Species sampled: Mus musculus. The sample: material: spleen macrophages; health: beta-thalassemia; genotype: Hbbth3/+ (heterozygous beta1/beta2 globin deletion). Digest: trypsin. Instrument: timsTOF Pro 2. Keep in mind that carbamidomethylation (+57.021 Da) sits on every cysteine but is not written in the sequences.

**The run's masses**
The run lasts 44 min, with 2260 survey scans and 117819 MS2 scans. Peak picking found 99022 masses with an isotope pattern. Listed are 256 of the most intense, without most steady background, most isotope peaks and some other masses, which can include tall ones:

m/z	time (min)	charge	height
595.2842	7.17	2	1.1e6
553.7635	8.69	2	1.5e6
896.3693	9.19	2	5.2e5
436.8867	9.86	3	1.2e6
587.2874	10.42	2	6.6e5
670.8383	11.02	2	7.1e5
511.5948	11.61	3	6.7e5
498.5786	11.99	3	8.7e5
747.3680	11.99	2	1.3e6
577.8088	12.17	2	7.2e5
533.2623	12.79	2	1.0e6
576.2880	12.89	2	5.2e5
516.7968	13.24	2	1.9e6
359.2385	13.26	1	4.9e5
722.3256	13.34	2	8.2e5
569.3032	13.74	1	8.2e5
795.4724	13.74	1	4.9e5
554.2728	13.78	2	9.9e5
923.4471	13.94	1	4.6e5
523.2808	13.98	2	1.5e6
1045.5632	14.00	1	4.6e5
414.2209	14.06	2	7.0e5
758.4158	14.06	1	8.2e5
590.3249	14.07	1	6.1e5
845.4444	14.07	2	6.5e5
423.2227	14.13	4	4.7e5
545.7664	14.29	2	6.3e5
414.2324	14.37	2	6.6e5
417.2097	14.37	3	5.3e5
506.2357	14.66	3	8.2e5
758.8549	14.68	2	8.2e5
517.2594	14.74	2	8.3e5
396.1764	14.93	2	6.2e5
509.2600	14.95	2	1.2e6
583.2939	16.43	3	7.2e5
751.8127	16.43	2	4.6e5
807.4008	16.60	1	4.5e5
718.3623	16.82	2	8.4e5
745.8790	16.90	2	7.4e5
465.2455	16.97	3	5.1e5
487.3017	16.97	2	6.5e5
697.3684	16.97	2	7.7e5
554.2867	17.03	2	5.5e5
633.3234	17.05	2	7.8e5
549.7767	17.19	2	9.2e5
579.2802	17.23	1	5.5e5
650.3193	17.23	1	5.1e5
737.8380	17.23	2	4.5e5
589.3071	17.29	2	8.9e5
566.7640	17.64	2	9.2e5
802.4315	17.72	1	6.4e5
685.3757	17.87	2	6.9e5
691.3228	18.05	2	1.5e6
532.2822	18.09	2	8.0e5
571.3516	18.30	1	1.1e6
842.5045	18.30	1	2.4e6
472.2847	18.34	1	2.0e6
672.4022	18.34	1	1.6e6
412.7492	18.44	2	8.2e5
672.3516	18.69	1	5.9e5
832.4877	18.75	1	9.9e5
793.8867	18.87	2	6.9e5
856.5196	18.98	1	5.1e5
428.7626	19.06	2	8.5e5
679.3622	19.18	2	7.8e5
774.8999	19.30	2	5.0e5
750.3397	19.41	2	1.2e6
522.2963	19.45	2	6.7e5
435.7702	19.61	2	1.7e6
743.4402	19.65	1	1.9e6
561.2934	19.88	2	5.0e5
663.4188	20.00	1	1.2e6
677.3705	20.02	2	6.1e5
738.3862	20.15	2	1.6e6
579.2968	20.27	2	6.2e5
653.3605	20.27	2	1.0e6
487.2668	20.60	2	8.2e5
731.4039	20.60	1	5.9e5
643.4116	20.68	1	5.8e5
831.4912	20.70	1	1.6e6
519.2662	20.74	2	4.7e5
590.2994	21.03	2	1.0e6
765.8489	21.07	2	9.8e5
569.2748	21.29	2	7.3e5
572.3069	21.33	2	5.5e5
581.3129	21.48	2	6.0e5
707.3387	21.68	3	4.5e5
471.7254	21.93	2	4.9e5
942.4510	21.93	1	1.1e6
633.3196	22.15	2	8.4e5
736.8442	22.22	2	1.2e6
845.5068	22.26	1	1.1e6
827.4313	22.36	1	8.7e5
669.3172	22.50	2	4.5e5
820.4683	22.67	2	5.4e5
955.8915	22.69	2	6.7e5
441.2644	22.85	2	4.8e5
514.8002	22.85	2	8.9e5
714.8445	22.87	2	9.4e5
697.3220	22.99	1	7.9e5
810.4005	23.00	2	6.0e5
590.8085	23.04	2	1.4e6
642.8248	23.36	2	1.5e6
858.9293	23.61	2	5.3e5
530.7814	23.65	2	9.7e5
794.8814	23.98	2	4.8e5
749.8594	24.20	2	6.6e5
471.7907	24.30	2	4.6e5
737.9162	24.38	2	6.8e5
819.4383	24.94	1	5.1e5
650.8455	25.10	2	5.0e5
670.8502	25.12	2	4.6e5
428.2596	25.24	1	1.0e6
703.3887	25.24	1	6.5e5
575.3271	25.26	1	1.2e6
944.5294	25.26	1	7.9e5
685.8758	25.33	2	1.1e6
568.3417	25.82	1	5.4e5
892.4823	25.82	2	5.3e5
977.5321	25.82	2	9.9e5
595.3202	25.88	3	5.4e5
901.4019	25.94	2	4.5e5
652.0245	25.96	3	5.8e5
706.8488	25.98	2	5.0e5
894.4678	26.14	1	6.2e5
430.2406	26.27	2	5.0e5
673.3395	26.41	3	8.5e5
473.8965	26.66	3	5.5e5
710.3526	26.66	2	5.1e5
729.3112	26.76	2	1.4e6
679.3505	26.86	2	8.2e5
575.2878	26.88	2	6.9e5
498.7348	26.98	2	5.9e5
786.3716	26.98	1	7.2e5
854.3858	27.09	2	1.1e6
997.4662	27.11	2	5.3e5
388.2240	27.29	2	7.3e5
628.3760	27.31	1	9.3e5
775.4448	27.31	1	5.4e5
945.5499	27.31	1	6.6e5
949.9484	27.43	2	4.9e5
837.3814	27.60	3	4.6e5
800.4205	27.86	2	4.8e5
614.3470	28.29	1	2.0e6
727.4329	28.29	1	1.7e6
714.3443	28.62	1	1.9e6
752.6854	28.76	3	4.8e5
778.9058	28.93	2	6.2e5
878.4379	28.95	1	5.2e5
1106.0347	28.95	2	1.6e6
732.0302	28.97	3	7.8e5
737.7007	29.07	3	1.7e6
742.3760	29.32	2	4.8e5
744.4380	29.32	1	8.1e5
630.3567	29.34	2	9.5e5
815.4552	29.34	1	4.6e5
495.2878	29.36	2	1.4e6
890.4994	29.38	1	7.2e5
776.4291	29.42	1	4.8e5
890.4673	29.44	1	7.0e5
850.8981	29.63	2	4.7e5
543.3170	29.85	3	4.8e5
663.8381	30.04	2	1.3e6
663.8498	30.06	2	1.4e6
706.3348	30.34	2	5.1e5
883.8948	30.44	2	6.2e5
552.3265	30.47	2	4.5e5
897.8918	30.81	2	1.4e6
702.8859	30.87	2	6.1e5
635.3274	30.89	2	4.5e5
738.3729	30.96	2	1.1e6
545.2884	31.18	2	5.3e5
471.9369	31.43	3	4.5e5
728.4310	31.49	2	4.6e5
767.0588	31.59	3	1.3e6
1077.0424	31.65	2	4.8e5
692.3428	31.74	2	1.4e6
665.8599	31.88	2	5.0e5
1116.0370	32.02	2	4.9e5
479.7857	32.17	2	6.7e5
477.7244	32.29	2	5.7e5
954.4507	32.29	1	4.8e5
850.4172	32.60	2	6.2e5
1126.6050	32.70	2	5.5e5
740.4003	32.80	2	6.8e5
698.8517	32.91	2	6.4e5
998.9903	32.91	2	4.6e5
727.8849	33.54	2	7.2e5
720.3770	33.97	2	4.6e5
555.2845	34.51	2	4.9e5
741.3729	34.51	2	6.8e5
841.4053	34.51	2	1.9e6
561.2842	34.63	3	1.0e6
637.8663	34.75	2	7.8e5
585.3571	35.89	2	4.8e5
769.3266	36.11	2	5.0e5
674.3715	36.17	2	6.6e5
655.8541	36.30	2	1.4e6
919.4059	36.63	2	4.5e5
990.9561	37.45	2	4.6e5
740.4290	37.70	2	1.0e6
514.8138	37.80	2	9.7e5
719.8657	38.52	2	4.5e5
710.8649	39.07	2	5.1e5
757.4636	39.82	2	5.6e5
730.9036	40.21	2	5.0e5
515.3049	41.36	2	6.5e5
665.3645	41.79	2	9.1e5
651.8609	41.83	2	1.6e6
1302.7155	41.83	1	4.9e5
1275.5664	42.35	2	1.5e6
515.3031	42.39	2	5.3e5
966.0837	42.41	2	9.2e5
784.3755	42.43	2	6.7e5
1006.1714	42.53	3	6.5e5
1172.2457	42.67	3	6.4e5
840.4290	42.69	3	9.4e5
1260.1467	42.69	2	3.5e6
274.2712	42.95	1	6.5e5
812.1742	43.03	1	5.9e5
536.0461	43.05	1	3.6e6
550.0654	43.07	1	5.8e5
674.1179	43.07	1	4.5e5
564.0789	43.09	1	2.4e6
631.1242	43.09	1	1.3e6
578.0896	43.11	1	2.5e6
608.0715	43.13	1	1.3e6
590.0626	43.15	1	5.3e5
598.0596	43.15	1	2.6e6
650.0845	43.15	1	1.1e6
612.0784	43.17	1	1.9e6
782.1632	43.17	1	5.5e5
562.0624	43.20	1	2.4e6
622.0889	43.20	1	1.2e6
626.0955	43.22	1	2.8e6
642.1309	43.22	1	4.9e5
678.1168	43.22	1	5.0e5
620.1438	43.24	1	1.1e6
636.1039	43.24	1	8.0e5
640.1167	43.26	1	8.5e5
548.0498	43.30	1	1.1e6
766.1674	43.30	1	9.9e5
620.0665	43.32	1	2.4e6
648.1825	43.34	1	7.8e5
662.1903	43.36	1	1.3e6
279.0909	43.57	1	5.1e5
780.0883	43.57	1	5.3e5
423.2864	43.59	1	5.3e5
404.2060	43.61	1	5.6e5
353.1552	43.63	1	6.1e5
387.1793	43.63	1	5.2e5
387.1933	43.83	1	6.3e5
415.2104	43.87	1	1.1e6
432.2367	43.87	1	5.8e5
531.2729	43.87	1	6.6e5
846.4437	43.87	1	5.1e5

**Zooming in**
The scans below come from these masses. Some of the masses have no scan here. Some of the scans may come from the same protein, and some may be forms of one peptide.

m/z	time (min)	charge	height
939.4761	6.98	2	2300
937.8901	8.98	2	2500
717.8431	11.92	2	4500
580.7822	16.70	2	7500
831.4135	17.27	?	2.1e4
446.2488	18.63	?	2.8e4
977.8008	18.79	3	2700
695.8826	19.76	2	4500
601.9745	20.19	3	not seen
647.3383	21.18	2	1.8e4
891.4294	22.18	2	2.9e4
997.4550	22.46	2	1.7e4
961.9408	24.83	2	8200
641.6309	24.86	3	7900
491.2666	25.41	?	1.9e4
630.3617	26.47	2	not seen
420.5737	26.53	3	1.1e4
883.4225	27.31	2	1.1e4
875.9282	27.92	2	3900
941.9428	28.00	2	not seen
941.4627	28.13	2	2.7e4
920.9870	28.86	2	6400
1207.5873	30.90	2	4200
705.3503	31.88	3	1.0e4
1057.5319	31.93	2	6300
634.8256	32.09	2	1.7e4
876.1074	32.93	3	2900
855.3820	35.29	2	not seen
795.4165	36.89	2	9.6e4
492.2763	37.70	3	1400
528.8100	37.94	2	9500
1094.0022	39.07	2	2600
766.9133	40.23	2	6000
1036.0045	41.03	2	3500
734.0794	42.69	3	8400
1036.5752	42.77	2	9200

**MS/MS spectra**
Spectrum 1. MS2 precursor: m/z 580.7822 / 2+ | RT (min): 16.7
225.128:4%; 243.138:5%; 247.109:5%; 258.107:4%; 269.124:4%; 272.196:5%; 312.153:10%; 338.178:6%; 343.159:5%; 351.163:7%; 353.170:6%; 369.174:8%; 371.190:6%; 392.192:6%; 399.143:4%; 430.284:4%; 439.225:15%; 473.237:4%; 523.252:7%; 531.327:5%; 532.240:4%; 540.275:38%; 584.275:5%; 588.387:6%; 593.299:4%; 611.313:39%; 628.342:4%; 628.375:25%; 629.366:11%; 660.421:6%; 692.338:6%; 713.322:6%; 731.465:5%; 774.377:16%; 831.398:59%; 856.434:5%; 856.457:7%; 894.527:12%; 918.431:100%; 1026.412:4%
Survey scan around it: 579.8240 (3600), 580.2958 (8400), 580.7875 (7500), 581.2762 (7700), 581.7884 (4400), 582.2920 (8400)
Ions assigned:
b3-H2O 312.15
y2 338.18
b4-H2O 369.17
y3 439.23
y4-NH3 523.25
b5-H2O 532.24
y4 540.28
y5-H2O 593.30
y5 611.31
y6 774.38
y7 831.40
y8 918.43
Sequence: EISGYATTYR
Confidence in the match: 0.99
Close rivals: n/a
Protein: Beta-1,4 N-acetylgalactosaminyltransferase 1 (B4galnt1, Q09200)

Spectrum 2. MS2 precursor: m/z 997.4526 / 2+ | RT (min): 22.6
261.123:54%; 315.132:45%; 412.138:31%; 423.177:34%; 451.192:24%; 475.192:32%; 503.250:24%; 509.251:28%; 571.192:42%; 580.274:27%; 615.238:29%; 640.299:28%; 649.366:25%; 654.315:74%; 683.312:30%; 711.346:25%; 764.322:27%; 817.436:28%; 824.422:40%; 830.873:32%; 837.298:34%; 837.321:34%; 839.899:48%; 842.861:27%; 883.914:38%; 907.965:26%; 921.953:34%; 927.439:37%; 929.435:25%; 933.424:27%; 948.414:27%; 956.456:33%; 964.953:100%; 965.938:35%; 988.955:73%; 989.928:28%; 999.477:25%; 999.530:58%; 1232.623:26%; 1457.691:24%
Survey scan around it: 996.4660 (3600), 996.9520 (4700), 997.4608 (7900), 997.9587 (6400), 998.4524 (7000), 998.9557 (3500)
Ions assigned:
b3 315.13
b5-H2O 571.19
y5 580.27
precursor-NH3 2+ 988.96
Sequence: EANNCSSPAGVLVDAM[Oxidation]SQK
Confidence in the match: 0.60
Close rivals: another sequence or form [0.40]
Protein: Signal transducer and activator of transcription 5A (Stat5a, P42230), if the peptide is right

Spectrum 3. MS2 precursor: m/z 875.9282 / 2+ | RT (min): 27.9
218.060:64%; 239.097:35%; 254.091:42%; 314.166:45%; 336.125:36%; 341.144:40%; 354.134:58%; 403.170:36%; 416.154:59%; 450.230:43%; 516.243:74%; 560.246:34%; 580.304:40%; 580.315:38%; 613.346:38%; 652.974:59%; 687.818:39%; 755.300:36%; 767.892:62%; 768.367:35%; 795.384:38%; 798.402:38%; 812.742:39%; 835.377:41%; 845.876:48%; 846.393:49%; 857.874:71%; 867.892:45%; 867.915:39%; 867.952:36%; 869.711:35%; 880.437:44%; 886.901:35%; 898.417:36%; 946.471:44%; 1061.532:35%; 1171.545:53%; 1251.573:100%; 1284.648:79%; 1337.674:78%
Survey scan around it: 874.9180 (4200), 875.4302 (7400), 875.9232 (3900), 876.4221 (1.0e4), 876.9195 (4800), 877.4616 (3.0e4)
Ions assigned:
b3-H2O 336.13
b3 354.13
y4 516.24
b5 580.30
y13 2+ 767.89
y10 1171.55
y11 1284.65
Sequence: ESHLIELNIADPEDR
Confidence in the match: 0.90
Close rivals: n/a
Protein: SAM domain-containing protein SAMSN-1 (Samsn1, P57725)

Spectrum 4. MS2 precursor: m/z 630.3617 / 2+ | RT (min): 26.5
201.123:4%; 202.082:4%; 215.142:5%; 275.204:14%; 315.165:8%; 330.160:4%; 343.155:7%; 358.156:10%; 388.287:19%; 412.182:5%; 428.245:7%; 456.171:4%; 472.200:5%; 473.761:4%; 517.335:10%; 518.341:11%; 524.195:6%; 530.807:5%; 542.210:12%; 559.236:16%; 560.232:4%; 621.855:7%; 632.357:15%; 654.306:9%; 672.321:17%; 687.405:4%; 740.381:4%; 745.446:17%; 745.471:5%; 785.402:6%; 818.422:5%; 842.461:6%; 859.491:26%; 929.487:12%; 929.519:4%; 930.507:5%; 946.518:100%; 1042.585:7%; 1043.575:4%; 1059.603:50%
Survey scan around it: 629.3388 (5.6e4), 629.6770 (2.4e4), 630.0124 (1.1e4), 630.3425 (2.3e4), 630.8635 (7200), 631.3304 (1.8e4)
Ions assigned:
b2 201.12
SN internal 202.08
y2 275.20
LSN internal 315.17
y3 388.29
NLDE internal 472.20
y8 2+ 473.76
y4 517.34
precursor-NH3 2+ 621.86
y5 632.36
y6 745.45
y7-NH3 842.46
y7 859.49
y8-NH3 929.49
y8 946.52
y9-NH3 1042.59
y9 1059.60
Sequence: SLLSNLDEIKK
Confidence in the match: 0.99
Close rivals: n/a
Protein: Programmed cell death 6-interacting protein (Pdcd6ip, Q9WU78)

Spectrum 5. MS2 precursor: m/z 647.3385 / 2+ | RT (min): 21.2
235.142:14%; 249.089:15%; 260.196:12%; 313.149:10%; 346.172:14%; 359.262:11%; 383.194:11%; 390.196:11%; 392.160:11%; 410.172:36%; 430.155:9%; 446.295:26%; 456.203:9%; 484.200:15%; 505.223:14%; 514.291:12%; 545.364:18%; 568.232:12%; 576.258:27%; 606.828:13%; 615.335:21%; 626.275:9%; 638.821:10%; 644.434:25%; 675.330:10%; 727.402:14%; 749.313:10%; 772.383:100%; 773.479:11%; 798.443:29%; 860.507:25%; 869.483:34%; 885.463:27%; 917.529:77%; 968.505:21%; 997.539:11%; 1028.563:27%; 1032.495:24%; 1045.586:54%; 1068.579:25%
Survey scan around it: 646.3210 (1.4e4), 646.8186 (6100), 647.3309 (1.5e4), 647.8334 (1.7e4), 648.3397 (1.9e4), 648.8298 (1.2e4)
Ions assigned:
b2 249.09
y2 260.20
b3-CH4SO 313.15
y3 359.26
y4 446.30
y10-H2O 2+ 514.29
y5 545.36
precursor-CH4SO 2+ 615.34
precursor-NH3 2+ 638.82
y6 644.43
b7 749.31
y7 773.48
y8 860.51
y9 917.53
y10-NH3 1028.56
y10 1045.59
Sequence: TM[Oxidation]QGSEVVSVLK
Confidence in the match: 0.99
Close rivals: n/a
Protein: Programmed cell death 6-interacting protein (Pdcd6ip, Q9WU78)
Likely also present: YVM[Oxidation]LPVADQDK/2 at m/z 647.82, with y3 390.20, b3 410.17, y4 505.22, y5 576.26, y6 675.33, y7 772.38, y8 885.46, y9 1032.50

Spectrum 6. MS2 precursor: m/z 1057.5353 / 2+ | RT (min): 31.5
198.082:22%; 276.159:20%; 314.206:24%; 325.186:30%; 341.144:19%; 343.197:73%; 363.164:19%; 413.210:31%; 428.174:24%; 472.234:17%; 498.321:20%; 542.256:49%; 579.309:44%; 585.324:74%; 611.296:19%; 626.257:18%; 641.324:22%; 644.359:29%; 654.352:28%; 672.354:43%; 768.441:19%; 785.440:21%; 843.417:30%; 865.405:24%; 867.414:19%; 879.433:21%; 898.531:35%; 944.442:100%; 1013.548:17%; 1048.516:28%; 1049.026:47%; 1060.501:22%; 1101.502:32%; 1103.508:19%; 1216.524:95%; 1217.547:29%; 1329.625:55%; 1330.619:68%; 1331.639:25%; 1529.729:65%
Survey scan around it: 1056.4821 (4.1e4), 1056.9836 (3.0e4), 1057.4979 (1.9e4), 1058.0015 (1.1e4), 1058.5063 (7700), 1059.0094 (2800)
Ions assigned:
y2 276.16
b3 314.21
LSAA internal 343.20
y3 413.21
y4 542.26
b6 585.32
y5 641.32
a7 644.36
b7-H2O 654.35
b7 672.35
b8 785.44
y7 843.42
y15 2+ 865.41
b9 898.53
y17 2+ 944.44
b10 1013.55
precursor-H2O 2+ 1048.52
precursor-NH3 2+ 1049.03
y9 1101.50
y10 1216.52
y11 1329.63
y11 isotope 1330.62
y13 1529.73
Sequence: LLSAAESLLDEETTVEHEK
Confidence in the match: 0.99
Close rivals: n/a
Protein: SAM domain-containing protein SAMSN-1 (Samsn1, P57725)

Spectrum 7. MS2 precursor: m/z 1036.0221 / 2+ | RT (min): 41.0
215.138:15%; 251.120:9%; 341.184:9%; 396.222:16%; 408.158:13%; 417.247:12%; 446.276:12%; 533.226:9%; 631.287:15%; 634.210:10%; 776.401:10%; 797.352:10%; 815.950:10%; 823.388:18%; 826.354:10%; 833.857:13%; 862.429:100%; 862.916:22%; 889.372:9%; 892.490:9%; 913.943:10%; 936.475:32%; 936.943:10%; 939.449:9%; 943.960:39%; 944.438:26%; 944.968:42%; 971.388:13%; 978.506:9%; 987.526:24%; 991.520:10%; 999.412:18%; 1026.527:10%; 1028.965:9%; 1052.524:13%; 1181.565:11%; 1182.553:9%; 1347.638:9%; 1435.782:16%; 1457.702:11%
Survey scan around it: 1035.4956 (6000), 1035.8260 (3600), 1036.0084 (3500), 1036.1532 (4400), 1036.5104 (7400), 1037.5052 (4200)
Ions assigned:
PGIQ internal 396.22
y8 826.35
y16 2+ 862.43
y9 939.45
y17 2+ 943.96
y10 1052.52
y11 1181.57
Sequence: ALYPGIQFEIIAM[Oxidation]STTGDK
Confidence in the match: 0.90
Close rivals: n/a
Protein: Porphobilinogen deaminase (Hmbs, P22907)

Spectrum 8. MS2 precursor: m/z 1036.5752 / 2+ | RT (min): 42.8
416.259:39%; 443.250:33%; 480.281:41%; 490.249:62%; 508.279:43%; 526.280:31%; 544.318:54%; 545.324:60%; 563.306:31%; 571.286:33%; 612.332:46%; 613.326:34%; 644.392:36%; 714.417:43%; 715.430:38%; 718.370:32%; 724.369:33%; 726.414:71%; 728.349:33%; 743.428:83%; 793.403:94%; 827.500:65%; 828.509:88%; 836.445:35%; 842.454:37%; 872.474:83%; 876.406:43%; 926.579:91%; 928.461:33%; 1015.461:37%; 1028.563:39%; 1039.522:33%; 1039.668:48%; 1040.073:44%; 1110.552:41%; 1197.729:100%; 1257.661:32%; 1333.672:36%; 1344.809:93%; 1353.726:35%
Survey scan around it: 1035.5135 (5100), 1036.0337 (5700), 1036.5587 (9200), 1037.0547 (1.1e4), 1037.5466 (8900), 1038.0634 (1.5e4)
Ions assigned:
y3 416.26
y5 544.32
y7 714.42
b6 728.35
y8 827.50
y9 926.58
b9-H2O 1015.46
y10 1039.67
y12 1197.73
y13 1344.81
Sequence: LDELQEFSAIVLAVAGLQR
Confidence in the match: 0.90
Close rivals: n/a
Protein: Porphobilinogen deaminase (Hmbs, P22907)
Likely also present: QITSISIEPGVEVEVTIADA/2 at m/z 1036.04, with y5 490.25, b7 743.43, b8 872.47, b13 1353.73

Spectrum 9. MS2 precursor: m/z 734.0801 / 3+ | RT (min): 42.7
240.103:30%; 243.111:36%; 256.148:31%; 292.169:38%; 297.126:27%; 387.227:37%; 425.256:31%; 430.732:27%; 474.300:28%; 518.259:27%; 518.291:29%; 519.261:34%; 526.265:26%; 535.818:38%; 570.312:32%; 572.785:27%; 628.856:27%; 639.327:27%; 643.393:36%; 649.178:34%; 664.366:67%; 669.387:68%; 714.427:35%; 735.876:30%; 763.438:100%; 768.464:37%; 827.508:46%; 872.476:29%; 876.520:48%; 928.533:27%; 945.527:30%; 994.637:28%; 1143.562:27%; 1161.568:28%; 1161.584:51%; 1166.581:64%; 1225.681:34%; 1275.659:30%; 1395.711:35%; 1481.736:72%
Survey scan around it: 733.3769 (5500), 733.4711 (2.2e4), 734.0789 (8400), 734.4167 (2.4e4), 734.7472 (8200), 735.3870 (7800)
Ions assigned:
b10-NH3 2+ 572.79
y6 643.39
y7 714.43
y8 827.51
b10-H2O 1143.56
b10 1161.58
Sequence: KLDELQEFSAIVLAVAGLQR
Confidence in the match: 0.60
Close rivals: another sequence or form [0.40]
Protein: Porphobilinogen deaminase (Hmbs, P22907), if the peptide is right

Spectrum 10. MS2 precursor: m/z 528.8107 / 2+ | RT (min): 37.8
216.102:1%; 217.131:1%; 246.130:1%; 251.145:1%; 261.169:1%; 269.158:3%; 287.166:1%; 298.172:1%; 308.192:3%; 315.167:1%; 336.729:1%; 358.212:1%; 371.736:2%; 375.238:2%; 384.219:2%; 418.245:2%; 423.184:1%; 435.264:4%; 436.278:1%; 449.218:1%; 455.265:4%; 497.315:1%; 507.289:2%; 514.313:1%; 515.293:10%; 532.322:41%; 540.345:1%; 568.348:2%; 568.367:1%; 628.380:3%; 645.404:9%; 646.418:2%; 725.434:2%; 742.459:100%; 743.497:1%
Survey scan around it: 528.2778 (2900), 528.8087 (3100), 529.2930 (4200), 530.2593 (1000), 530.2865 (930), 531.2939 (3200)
Ions assigned:
b4 315.17
LPF internal 358.21
y6 2+ 371.74
y3-NH3 418.25
y3 435.26
PLPF internal 455.27
b6-H2O 507.29
y4-H2O 514.31
y4-NH3 515.29
y4 532.32
PLPFL internal 568.35
y5-NH3 628.38
y5 645.40
y6-NH3 725.43
y6 742.46
Sequence: GGSLPLPFLR
Confidence in the match: 0.90
Close rivals: n/a
Protein: Beta-1,4 N-acetylgalactosaminyltransferase 1 (B4galnt1, Q09200)

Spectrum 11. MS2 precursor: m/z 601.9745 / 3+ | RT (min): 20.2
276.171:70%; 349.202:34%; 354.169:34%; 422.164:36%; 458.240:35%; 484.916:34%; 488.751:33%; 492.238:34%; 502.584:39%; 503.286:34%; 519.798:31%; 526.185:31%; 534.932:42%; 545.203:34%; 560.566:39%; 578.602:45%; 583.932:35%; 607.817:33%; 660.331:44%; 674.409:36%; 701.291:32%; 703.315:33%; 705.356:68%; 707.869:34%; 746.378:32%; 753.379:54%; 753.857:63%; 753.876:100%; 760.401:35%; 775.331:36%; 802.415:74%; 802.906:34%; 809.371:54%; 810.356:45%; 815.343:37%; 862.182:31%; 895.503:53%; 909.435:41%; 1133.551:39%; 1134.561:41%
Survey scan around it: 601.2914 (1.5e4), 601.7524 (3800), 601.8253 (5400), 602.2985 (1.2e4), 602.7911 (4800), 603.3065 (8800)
Ions assigned: no assignments
Sequence: unassigned

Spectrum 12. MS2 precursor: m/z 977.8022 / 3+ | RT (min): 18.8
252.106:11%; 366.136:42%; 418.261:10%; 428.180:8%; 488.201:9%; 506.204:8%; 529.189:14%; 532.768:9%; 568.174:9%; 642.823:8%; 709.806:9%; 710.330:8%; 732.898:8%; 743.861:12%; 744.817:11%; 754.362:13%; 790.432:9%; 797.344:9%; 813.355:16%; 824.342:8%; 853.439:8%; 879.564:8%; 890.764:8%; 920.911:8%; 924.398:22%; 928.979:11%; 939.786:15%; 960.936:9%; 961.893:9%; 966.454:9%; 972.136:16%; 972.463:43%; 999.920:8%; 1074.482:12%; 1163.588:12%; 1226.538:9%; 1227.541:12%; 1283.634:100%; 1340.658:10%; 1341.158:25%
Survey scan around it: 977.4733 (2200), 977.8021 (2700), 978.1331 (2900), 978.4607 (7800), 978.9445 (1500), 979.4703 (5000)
Ions assigned:
b3 252.11
y4 418.26
y16 2+ 853.44
b17 2+ 920.91
y26 3+ 939.79
precursor-NH3 3+ 972.14
precursor-NH3 3+ isotope 972.46
b19 2+ 999.92
b12 1226.54
b12 isotope 1227.54
y24-NH3 2+ 1283.63
y25 2+ 1340.66
y25 2+ isotope 1341.16
Sequence: GGHPSSSETKEEQNKEDGTFPGLTGTLK
Confidence in the match: 0.60
Close rivals: another sequence or form [0.40]
Protein: Caspase-1 (Casp1, P29452), if the peptide is right

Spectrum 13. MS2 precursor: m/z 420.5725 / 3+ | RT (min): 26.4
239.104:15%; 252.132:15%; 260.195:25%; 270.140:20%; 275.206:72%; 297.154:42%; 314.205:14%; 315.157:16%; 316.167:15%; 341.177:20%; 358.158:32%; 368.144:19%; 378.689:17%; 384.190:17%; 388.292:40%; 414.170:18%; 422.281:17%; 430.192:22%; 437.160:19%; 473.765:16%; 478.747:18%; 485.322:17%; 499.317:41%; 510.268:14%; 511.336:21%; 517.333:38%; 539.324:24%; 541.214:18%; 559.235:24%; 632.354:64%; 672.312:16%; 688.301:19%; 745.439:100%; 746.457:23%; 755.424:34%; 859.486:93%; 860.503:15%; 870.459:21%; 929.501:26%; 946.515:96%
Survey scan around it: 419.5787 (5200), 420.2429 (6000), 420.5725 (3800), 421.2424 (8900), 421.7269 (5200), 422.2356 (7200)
Same neutral mass as scan 4, in a different charge state and at about the same time. Recurring here: scan 4's y2, y3, y4, y5, y6, y7, y8 and y8 2+.
Ions assigned:
y2 275.21
b3 314.21
LDE internal 358.16
y3 388.29
SNLD internal 430.19
y8 2+ 473.77
y4-H2O 499.32
y4 517.33
y5 632.35
y6 745.44
y7 859.49
y8-NH3 929.50
y8 946.52
Sequence: SLLSNLDEIKK
Confidence in the match: 0.99
Close rivals: n/a
Protein: Programmed cell death 6-interacting protein (Pdcd6ip, Q9WU78)

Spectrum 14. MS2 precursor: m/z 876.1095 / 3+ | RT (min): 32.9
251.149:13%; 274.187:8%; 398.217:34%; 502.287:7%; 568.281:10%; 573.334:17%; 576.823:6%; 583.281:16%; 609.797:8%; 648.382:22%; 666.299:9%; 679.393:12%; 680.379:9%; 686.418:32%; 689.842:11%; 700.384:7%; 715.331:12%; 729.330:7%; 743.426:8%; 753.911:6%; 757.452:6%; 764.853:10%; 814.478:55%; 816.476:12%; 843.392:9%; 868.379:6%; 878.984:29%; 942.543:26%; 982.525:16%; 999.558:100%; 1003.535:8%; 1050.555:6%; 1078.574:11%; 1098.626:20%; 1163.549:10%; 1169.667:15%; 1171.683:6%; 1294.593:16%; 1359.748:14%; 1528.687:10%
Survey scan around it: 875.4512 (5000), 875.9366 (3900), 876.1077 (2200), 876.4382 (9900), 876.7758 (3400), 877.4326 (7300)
Ions assigned:
LH internal 251.15
y2 274.19
y5 573.33
y12-NH3 2+ 576.82
b6 648.38
y6 686.42
b12 2+ 729.33
y7 757.45
b13 2+ 764.85
y8 814.48
y9 942.54
y10-NH3 982.53
y10 999.56
y11 1098.63
b10 1163.55
y12 1169.67
b11 1294.59
b13 1528.69
Sequence: VGQILHPEECMYAVGQGALAVEVR
Confidence in the match: 0.99
Close rivals: n/a
Protein: Porphobilinogen deaminase (Hmbs, P22907)

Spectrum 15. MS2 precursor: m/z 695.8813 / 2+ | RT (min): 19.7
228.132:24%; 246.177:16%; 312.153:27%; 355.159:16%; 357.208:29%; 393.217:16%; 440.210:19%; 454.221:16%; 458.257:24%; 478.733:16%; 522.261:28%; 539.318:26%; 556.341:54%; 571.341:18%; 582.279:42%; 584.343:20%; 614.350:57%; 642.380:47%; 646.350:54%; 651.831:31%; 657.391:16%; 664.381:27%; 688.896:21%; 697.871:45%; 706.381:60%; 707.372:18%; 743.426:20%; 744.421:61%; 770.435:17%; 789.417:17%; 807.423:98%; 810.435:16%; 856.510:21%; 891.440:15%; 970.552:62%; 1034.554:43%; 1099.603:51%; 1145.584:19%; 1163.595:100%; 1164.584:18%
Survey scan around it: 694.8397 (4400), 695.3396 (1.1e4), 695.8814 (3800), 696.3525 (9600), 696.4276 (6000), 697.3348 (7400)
Ions assigned:
y2 246.18
b3 357.21
y3 393.22
y4-CH4SO 458.26
y4 522.26
a5 556.34
y5-CH4SO 571.34
b5 584.34
y11-CH4SO 2+ 614.35
y6-CH4SO 642.38
y11 2+ 646.35
y6 706.38
y7-CH4SO 743.43
y7-H2O 789.42
y7 807.42
y8-CH4SO 856.51
y9-CH4SO 970.55
y9 1034.55
y10-CH4SO 1099.60
b10 1145.58
y10 1163.60
Sequence: VKENLTALEM[Oxidation]VK
Confidence in the match: 0.99
Close rivals: n/a
Protein: Caspase-1 (Casp1, P29452)

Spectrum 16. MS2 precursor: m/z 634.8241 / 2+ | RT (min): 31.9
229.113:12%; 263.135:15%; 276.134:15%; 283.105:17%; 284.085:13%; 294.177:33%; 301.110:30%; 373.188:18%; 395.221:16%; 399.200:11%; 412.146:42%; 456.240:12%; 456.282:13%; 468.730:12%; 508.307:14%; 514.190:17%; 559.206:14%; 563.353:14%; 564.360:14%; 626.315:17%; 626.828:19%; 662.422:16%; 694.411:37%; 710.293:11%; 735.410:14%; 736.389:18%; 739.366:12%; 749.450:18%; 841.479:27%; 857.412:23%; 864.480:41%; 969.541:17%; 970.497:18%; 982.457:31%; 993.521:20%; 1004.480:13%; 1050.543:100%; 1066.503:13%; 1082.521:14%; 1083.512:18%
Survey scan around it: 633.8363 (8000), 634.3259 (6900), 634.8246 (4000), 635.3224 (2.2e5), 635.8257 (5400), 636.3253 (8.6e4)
Ions assigned:
b3 276.13
y2 294.18
y5 563.35
precursor-NH3 2+ 626.32
y6 662.42
y7 749.45
y8 864.48
y9 993.52
y10 1050.54
Sequence: AFGEDSVGVIFK
Confidence in the match: 0.99
Close rivals: n/a
Protein: Phosphatidylinositol 4,5-bisphosphate 3-kinase catalytic subunit beta isoform (Pik3cb, Q8BTI9)
Likely also present: QDGQFSVLFTK/2 at m/z 635.32, with b3 301.11, y4 508.31, y6 694.41, y7 841.48, y8 969.54

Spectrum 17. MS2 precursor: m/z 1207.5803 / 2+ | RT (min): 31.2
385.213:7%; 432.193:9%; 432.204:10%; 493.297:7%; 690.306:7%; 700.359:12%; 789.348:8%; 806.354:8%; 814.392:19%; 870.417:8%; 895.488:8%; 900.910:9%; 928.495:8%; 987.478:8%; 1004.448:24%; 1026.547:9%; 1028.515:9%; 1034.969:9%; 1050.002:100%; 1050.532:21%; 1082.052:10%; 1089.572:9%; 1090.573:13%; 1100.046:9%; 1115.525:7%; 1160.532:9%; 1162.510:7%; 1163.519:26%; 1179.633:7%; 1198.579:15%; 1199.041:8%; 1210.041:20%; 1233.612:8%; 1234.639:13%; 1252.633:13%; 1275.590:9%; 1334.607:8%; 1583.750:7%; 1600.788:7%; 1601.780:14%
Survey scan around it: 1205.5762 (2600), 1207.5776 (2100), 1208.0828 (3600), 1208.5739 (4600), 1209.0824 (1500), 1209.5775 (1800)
Ions assigned:
y3 432.20
b7 700.36
y6 789.35
b8 814.39
y8 1004.45
y19 2+ 1050.00
y10 1162.51
precursor-H2O 2+ 1198.58
b12-H2O 1234.64
b12 1252.63
y11 1275.59
y14-NH3 1583.75
y14 1600.79
Sequence: ESVPLSSNPDILSASQLEDCPR
Confidence in the match: 0.90
Close rivals: n/a
Protein: SAM domain-containing protein SAMSN-1 (Samsn1, P57725)

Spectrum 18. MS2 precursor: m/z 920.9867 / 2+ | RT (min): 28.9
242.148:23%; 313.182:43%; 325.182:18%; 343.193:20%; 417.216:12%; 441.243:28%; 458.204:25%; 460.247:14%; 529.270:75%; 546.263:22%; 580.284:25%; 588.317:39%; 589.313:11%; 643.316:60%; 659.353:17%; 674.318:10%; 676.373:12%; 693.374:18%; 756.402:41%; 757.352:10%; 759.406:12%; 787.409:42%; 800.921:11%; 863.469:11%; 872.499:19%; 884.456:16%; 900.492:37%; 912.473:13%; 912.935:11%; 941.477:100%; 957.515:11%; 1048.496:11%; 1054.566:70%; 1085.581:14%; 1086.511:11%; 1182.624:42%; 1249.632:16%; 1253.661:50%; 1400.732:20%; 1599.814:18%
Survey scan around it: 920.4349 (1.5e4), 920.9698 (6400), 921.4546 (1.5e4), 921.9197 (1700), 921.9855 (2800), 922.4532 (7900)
Ions assigned:
b2 242.15
b3 313.18
b4 441.24
y4 529.27
b5 588.32
y5 643.32
b6 659.35
y6 756.40
b7 787.41
a8 872.50
y7 884.46
b8 900.49
precursor-NH3 2+ 912.47
y8 941.48
b9 957.52
y9 1054.57
b10 1085.58
y10 1182.62
y11 1253.66
y12 1400.73
y14 1599.81
Sequence: IQAQFAQLGQLNPQER
Confidence in the match: 0.99
Close rivals: n/a
Protein: Signal transducer and activator of transcription 5A (Stat5a, P42230) (or a close relative)

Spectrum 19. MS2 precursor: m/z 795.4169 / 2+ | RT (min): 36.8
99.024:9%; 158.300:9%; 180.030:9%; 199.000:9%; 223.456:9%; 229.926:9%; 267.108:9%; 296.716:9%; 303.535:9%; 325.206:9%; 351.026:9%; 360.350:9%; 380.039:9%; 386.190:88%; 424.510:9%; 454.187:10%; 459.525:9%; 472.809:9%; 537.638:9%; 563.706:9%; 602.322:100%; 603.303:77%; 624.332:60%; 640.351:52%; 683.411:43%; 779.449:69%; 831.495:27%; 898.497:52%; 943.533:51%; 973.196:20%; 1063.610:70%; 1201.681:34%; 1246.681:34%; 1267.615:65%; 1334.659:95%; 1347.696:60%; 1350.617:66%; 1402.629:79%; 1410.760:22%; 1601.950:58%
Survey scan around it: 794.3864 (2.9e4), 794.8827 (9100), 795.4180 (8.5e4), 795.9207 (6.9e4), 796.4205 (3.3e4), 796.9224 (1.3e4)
Ions assigned: no assignments
Sequence: unknown

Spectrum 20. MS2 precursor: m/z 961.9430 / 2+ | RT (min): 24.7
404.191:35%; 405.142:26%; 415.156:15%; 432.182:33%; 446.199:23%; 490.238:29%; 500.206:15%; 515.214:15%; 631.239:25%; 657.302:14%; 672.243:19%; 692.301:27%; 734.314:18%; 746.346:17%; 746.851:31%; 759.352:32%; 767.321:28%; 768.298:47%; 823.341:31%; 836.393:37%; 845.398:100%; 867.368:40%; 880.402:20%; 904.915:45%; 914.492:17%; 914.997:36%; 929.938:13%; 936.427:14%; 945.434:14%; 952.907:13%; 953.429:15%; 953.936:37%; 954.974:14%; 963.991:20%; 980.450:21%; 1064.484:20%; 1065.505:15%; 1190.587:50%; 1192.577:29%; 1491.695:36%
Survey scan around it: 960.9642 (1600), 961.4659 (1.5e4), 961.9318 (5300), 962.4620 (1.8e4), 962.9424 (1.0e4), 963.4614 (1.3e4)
Ions assigned:
y3-NH3 404.19
b4-NH3 415.16
b4 432.18
b6 657.30
y13 2+ 746.35
y6 767.32
y7 880.40
y16 2+ 904.92
precursor-CH4SO 2+ 929.94
precursor-NH3 2+ 953.43
y13 1491.70
Sequence: NPGYPQSEGLLGECM[Oxidation]VR
Confidence in the match: 0.90
Close rivals: n/a
Protein: Endophilin-A2 (Sh3gl1, Q62419)
Likely also present: AM[Oxidation]ADPEVQQIMSDPAM[Oxidation]R/2 at m/z 961.43, with b4 405.14, b6 631.24, y6 692.30, y7 823.34, y8 936.43, y9 1064.48

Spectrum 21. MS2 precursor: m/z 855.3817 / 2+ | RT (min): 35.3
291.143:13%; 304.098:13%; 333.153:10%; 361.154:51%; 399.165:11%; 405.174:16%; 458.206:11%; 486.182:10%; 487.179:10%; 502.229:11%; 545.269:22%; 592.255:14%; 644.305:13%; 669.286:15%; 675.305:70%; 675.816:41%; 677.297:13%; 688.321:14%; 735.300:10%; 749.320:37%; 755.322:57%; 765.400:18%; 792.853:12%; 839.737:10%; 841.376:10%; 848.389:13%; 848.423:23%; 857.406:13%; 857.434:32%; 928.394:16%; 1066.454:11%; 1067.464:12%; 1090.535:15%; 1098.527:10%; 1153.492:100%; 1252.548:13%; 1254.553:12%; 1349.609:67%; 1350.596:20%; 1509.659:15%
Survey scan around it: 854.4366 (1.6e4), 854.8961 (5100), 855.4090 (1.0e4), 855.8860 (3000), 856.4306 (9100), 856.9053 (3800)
Ions assigned:
b3 361.15
y3 405.17
b4 458.21
PVSW[Dioxidation] internal 502.23
b6 644.31
y11 2+ 675.31
y6 749.32
y12 2+ 755.32
y7 848.39
y8 1066.45
y8 isotope 1067.46
y9 1153.49
y10 1252.55
y11 1349.61
Sequence: SLCPVSW[Dioxidation]VSAWDDR
Confidence in the match: 0.90
Close rivals: n/a
Protein: Cytochrome c oxidase subunit 6B1 (Cox6b1, P56391)

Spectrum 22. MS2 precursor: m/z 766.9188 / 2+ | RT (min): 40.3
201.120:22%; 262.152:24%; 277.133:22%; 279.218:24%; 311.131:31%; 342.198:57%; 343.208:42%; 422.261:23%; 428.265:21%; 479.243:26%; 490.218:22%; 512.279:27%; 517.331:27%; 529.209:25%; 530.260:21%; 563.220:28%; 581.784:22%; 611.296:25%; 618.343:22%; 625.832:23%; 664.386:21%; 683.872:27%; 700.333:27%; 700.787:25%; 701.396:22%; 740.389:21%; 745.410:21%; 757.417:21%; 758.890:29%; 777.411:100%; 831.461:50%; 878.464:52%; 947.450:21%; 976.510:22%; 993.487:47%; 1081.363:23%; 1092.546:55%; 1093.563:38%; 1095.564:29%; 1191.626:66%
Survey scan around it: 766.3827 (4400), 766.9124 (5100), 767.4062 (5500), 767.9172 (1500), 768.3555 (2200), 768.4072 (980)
Ions assigned:
a2 201.12
b3 342.20
PGLFD internal 530.26
y7 777.41
y8 878.46
y9 993.49
y10 1092.55
y11 1191.63
Sequence: DLLVVDTPGLFDTK
Confidence in the match: 0.90
Close rivals: n/a
Protein: GTPase, IMAP family member 7 (Gimap7, Q8R379)

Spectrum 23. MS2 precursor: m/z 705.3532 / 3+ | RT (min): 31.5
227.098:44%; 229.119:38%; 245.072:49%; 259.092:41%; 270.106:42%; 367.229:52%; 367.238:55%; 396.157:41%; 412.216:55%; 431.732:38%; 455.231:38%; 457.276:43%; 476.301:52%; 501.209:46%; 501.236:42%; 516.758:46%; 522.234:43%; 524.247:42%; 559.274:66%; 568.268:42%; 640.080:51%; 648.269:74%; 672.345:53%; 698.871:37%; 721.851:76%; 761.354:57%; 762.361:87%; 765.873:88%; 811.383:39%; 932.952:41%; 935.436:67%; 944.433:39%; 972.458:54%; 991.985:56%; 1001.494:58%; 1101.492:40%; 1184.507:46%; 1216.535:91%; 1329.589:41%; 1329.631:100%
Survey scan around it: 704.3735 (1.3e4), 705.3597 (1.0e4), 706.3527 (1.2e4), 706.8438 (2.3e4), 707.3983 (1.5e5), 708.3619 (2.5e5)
Same neutral mass as scan 6, in a different charge state and at about the same time. Shared peaks include scan 6's b7, y9, y10, y11 and y17 2+.
Ions assigned:
b4-H2O 367.24
y4-H2O 524.25
b7 672.35
y12 2+ 721.85
y17-H2O 2+ 935.44
y17 2+ 944.43
y8 972.46
y18-H2O 2+ 991.99
y9 1101.49
y10 1216.54
y11 1329.63
Sequence: LLSAAESLLDEETTVEHEK
Confidence in the match: 0.90
Close rivals: n/a
Protein: SAM domain-containing protein SAMSN-1 (Samsn1, P57725)

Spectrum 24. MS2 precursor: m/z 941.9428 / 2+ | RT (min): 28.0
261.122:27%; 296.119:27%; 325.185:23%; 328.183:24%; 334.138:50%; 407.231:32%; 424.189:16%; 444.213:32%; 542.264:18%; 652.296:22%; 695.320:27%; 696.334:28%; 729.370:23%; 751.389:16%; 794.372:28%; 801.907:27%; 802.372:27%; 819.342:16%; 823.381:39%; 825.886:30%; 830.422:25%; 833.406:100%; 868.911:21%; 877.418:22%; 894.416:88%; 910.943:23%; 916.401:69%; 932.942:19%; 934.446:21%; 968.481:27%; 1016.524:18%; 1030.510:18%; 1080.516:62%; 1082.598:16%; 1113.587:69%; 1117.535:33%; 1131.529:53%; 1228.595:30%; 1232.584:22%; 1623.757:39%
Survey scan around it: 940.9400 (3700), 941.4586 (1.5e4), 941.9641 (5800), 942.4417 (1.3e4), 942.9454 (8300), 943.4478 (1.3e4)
Ions assigned:
PLN internal 325.19
y3 407.23
y5 695.32
b7 802.37
y6 823.38
y7-CH4SO 830.42
y14 2+ 833.41
y7 894.42
y9-CH4SO 1016.52
y9 1080.52
Sequence: ESPLNNFSVAQCQLM[Oxidation]K as its M+1 isotope
Confidence in the match: 0.90
Close rivals: n/a
Protein: RAC-alpha serine/threonine-protein kinase (Akt1, P31750)

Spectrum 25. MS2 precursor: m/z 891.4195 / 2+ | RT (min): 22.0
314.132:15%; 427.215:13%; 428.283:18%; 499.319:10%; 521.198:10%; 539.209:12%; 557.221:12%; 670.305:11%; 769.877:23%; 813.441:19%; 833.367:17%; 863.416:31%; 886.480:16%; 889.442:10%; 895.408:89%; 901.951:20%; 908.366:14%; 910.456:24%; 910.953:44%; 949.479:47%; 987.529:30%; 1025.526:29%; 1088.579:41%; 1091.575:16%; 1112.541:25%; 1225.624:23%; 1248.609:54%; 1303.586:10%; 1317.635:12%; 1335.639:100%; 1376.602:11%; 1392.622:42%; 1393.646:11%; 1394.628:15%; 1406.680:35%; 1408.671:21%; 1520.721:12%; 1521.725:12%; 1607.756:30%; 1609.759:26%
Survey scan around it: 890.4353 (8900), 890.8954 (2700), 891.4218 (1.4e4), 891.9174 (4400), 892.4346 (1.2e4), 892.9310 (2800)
Ions assigned:
PSE internal 314.13
b5-H2O 539.21
b5 557.22
b6 670.31
y13 2+ 769.88
b7 833.37
y8 949.48
y9 1112.54
y10 1225.62
y13-NH3 1521.73
Sequence: ENPSEIYPIM[Oxidation]NTTTR
Confidence in the match: 0.90
Close rivals: n/a
Protein: Caspase-1 (Casp1, P29452)

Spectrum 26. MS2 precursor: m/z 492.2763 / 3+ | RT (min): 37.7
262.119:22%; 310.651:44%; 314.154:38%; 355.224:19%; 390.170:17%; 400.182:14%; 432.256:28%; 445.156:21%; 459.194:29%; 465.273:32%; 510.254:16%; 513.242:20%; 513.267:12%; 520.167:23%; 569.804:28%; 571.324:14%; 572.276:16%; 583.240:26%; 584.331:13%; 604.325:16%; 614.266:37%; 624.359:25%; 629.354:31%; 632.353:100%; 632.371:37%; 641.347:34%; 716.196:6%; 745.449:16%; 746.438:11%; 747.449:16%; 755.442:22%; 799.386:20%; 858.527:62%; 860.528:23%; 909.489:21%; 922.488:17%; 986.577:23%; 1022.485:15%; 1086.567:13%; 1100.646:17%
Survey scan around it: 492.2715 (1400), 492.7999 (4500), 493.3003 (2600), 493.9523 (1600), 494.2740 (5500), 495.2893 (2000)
Ions assigned:
y10 2+ 624.36
y5 632.35
y6 745.45
y7 858.53
y8 986.58
y9 1100.65
Sequence: NIFNQIIEEVKK
Confidence in the match: 0.99
Close rivals: n/a
Protein: GTPase, IMAP family member 7 (Gimap7, Q8R379)

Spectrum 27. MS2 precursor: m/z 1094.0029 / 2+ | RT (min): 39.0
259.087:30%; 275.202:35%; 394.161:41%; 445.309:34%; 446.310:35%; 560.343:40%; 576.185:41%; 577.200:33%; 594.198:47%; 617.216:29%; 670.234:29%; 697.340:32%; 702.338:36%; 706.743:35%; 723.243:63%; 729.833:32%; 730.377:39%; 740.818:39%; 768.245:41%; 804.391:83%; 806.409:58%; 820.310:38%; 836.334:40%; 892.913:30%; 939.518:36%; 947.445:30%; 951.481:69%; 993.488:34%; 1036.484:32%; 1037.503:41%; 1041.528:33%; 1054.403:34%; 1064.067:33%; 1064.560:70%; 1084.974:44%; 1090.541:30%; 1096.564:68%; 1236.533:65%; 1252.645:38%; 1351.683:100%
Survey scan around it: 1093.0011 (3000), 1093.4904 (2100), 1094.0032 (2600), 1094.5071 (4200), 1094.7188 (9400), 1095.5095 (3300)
Ions assigned:
y4 445.31
y5 560.34
b5 576.19
b6 723.24
y14 2+ 806.41
b7 836.33
y8 951.48
y18 2+ 1036.48
y9 1064.56
b11 1236.53
y12 1351.68
Sequence: DSEEDFLTDAIFEDDGIKK
Confidence in the match: 0.90
Close rivals: n/a
Protein: Caspase-1 (Casp1, P29452)

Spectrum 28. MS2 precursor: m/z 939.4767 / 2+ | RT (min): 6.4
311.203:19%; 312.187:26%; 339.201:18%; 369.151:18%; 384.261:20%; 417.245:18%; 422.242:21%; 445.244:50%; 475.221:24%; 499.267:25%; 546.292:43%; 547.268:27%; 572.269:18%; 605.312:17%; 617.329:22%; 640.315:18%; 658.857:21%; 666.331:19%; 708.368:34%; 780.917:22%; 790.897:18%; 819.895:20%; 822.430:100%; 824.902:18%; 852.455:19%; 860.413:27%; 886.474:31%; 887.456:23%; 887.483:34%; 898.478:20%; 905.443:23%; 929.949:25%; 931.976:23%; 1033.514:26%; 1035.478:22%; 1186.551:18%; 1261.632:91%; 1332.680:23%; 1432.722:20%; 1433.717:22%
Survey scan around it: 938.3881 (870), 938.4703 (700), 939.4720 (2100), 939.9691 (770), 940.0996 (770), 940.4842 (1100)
Ions assigned:
b4 445.24
y4 475.22
b5 546.29
b6 617.33
y15 2+ 822.43
y8 886.47
y8 isotope 887.48
y9 1033.51
y11 1261.63
b12 1332.68
y13 1433.72
Sequence: FSPLTAN[Deamidated]LM[Oxidation]NLLAENGR
Confidence in the match: 0.35
Close rivals: another sequence or form [0.65]
Protein: ATP synthase peripheral stalk subunit OSCP, mitochondrial (Atp5po, Q9DB20), if the peptide is right

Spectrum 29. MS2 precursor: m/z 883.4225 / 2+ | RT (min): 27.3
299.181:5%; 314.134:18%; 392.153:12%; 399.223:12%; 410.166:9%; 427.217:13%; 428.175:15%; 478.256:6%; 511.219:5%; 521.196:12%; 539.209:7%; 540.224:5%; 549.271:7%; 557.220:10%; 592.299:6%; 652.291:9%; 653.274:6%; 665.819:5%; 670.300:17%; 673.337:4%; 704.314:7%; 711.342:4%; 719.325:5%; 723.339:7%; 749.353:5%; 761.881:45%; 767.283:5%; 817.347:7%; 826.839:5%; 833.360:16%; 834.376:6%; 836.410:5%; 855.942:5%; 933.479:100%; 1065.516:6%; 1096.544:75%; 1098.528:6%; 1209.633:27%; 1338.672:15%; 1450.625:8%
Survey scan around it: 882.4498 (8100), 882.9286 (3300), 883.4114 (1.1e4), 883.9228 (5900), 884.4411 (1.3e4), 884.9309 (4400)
Against scan 25, this peptide measures about 15.99 Da lighter. Shared peaks include that scan's b5, b6 and b7. Shifted by that mass, divided by the ion's charge: that scan's y8 to 933.48, y9 to 1096.54, y10 to 1209.63, y13 2+ to 761.88.
Ions assigned:
PSE internal 314.13
b4-H2O 410.17
PSEI internal 427.22
b4 428.18
y4 478.26
b5-H2O 539.21
b5 557.22
y5 592.30
b6-H2O 652.29
b6-NH3 653.27
b6 670.30
y6 723.34
y13 2+ 761.88
b7 833.36
y8 933.48
y9 1096.54
y10 1209.63
y11 1338.67
Sequence: ENPSEIYPIMNTTTR
Confidence in the match: 0.99
Close rivals: n/a
Protein: Caspase-1 (Casp1, P29452)

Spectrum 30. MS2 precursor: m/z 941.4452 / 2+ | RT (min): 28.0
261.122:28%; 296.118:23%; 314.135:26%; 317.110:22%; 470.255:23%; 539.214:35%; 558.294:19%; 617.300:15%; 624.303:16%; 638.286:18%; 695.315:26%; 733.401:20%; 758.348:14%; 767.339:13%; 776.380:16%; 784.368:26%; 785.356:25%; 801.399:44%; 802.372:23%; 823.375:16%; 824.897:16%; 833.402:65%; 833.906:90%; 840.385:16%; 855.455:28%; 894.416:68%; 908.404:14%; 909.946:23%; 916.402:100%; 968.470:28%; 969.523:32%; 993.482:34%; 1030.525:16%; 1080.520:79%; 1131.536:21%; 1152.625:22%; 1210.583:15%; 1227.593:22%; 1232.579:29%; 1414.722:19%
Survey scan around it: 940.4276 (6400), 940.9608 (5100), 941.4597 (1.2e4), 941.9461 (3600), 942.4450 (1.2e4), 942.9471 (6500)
Ions assigned:
b3 314.14
b6-NH3 638.29
y5 695.32
y13-NH3 2+ 776.38
b7-H2O 784.37
b7-NH3 785.36
b7 802.37
y6 823.38
y14-NH3 2+ 824.90
y14 2+ 833.40
y14 2+ isotope 833.91
y7 894.42
y8 993.48
y9 1080.52
y10 1227.59
Sequence: ESPLNNFSVAQCQLM[Oxidation]K
Confidence in the match: 0.99
Close rivals: n/a
Protein: RAC-alpha serine/threonine-protein kinase (Akt1, P31750)
Likely also present: IM[Oxidation]YDLTSKPPGTTEWE/2 at m/z 942.44, with b4 539.21, b7 840.39, y8 916.40, b8 968.47, y10 1131.54, y11 1232.58

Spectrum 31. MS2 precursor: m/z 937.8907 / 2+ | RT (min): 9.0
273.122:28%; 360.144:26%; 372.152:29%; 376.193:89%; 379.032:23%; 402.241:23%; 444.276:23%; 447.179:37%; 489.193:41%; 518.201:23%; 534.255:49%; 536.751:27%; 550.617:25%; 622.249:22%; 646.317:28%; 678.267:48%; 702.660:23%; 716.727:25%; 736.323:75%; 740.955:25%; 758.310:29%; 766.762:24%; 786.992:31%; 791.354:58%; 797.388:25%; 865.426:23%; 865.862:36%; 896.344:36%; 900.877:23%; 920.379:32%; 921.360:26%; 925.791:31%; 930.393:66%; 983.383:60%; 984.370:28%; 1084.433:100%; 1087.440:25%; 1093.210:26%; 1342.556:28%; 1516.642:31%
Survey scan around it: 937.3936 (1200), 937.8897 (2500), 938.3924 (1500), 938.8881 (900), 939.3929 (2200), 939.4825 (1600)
Ions assigned:
b3 273.12
y3 376.19
b5 447.18
y5 534.26
b8 678.27
y7 736.32
y15 2+ 758.31
b9 791.35
y17 2+ 865.86
y8 896.34
y9 983.38
y10 1084.43
Sequence: SGQSSSSGITSCSDGTSNR
Confidence in the match: 0.99
Close rivals: n/a
Protein: SAM domain-containing protein SAMSN-1 (Samsn1, P57725)

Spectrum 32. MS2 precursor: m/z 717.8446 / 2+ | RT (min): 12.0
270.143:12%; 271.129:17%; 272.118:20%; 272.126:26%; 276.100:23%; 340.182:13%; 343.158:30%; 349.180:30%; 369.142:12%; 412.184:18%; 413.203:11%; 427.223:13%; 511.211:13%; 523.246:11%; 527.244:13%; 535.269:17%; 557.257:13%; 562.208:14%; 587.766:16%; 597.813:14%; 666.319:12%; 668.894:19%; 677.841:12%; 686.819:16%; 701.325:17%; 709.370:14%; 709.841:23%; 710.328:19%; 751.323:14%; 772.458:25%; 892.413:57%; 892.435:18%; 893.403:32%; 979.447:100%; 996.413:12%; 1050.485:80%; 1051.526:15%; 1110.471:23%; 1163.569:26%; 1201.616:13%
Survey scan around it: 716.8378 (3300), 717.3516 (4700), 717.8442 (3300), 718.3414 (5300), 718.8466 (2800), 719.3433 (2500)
Ions assigned:
b3 272.13
y3 349.18
y9 892.41
y10 979.45
y11 1050.49
y12 1163.57
Sequence: AAELASGDSANVSSR
Confidence in the match: 0.90
Close rivals: n/a
Protein: Phosphatidylinositol 4,5-bisphosphate 3-kinase catalytic subunit beta isoform (Pik3cb, Q8BTI9)

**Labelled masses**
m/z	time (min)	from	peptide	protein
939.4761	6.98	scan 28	FSPLTAN[Deamidated]LM[Oxidation]NLLAENGR (only a guess)	Atp5po, if the peptide is right
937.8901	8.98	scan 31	SGQSSSSGITSCSDGTSNR	Samsn1
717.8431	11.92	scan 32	AAELASGDSANVSSR	Pik3cb
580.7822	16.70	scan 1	EISGYATTYR	B4galnt1
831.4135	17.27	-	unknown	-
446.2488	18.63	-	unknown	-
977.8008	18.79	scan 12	GGHPSSSETKEEQNKEDGTFPGLTGTLK (uncertain)	Casp1, if the peptide is right
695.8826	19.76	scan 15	VKENLTALEM[Oxidation]VK	Casp1
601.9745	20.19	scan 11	unknown	-
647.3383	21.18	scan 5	TM[Oxidation]QGSEVVSVLK	Pdcd6ip
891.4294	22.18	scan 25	ENPSEIYPIM[Oxidation]NTTTR	Casp1
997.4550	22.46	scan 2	EANNCSSPAGVLVDAM[Oxidation]SQK (uncertain)	Stat5a, if the peptide is right
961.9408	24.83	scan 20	NPGYPQSEGLLGECM[Oxidation]VR	Sh3gl1
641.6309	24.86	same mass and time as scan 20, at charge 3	NPGYPQSEGLLGECM[Oxidation]VR	Sh3gl1
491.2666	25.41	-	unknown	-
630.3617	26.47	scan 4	SLLSNLDEIKK	Pdcd6ip
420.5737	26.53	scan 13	SLLSNLDEIKK	Pdcd6ip
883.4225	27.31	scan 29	ENPSEIYPIMNTTTR	Casp1
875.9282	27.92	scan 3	ESHLIELNIADPEDR	Samsn1
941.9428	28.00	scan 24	ESPLNNFSVAQCQLM[Oxidation]K as its M+1 isotope	Akt1
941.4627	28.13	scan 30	ESPLNNFSVAQCQLM[Oxidation]K	Akt1
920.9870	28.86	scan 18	IQAQFAQLGQLNPQER	Stat5a (or a close relative)
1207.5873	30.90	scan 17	ESVPLSSNPDILSASQLEDCPR	Samsn1
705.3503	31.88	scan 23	LLSAAESLLDEETTVEHEK	Samsn1
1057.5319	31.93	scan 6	LLSAAESLLDEETTVEHEK	Samsn1
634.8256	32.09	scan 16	AFGEDSVGVIFK	Pik3cb
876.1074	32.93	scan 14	VGQILHPEECMYAVGQGALAVEVR	Hmbs
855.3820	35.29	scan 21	SLCPVSW[Dioxidation]VSAWDDR	Cox6b1
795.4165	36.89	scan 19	unknown	-
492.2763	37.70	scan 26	NIFNQIIEEVKK	Gimap7
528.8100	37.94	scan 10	GGSLPLPFLR	B4galnt1
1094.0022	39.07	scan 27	DSEEDFLTDAIFEDDGIKK	Casp1
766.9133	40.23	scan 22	DLLVVDTPGLFDTK	Gimap7
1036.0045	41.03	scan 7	ALYPGIQFEIIAM[Oxidation]STTGDK	Hmbs
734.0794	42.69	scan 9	KLDELQEFSAIVLAVAGLQR (uncertain)	Hmbs, if the peptide is right
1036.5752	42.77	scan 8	LDELQEFSAIVLAVAGLQR	Hmbs

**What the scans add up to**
- Scans 1 and 10: 2 peptides of Beta-1,4 N-acetylgalactosaminyltransferase 1 (B4galnt1, Q09200). These scans cover residues 86-95 and 388-397 of its 533 residues.
- Scans 3, 6, 17, 23 and 31: 4 peptides of SAM domain-containing protein SAMSN-1 (Samsn1, P57725). These scans cover residues 131-149, 278-292 and 295-335 of its 372 residues.
- Scans 4, 5 and 13: 2 peptides of Programmed cell death 6-interacting protein (Pdcd6ip, Q9WU78). These scans cover residues 542-564 of its 869 residues.
- Scans 7, 8 and 14: 3 peptides of Porphobilinogen deaminase (Hmbs, P22907). These scans cover residues 44-62, 177-195 and 202-225 of its 361 residues. Scan 9 may belong here too.
- Scans 15, 25, 27 and 29: 3 peptides of Caspase-1 (Casp1, P29452). These scans cover residues 146-160, 201-212 and 300-318 of its 402 residues. Scan 12 may belong here too.
- Scans 16 and 32: 2 peptides of Phosphatidylinositol 4,5-bisphosphate 3-kinase catalytic subunit beta isoform (Pik3cb, Q8BTI9). These scans cover residues 509-523 and 788-799 of its 1064 residues.
- Scans 22 and 26: 2 peptides of GTPase, IMAP family member 7 (Gimap7, Q8R379). These scans cover residues 58-71 and 272-283 of its 293 residues.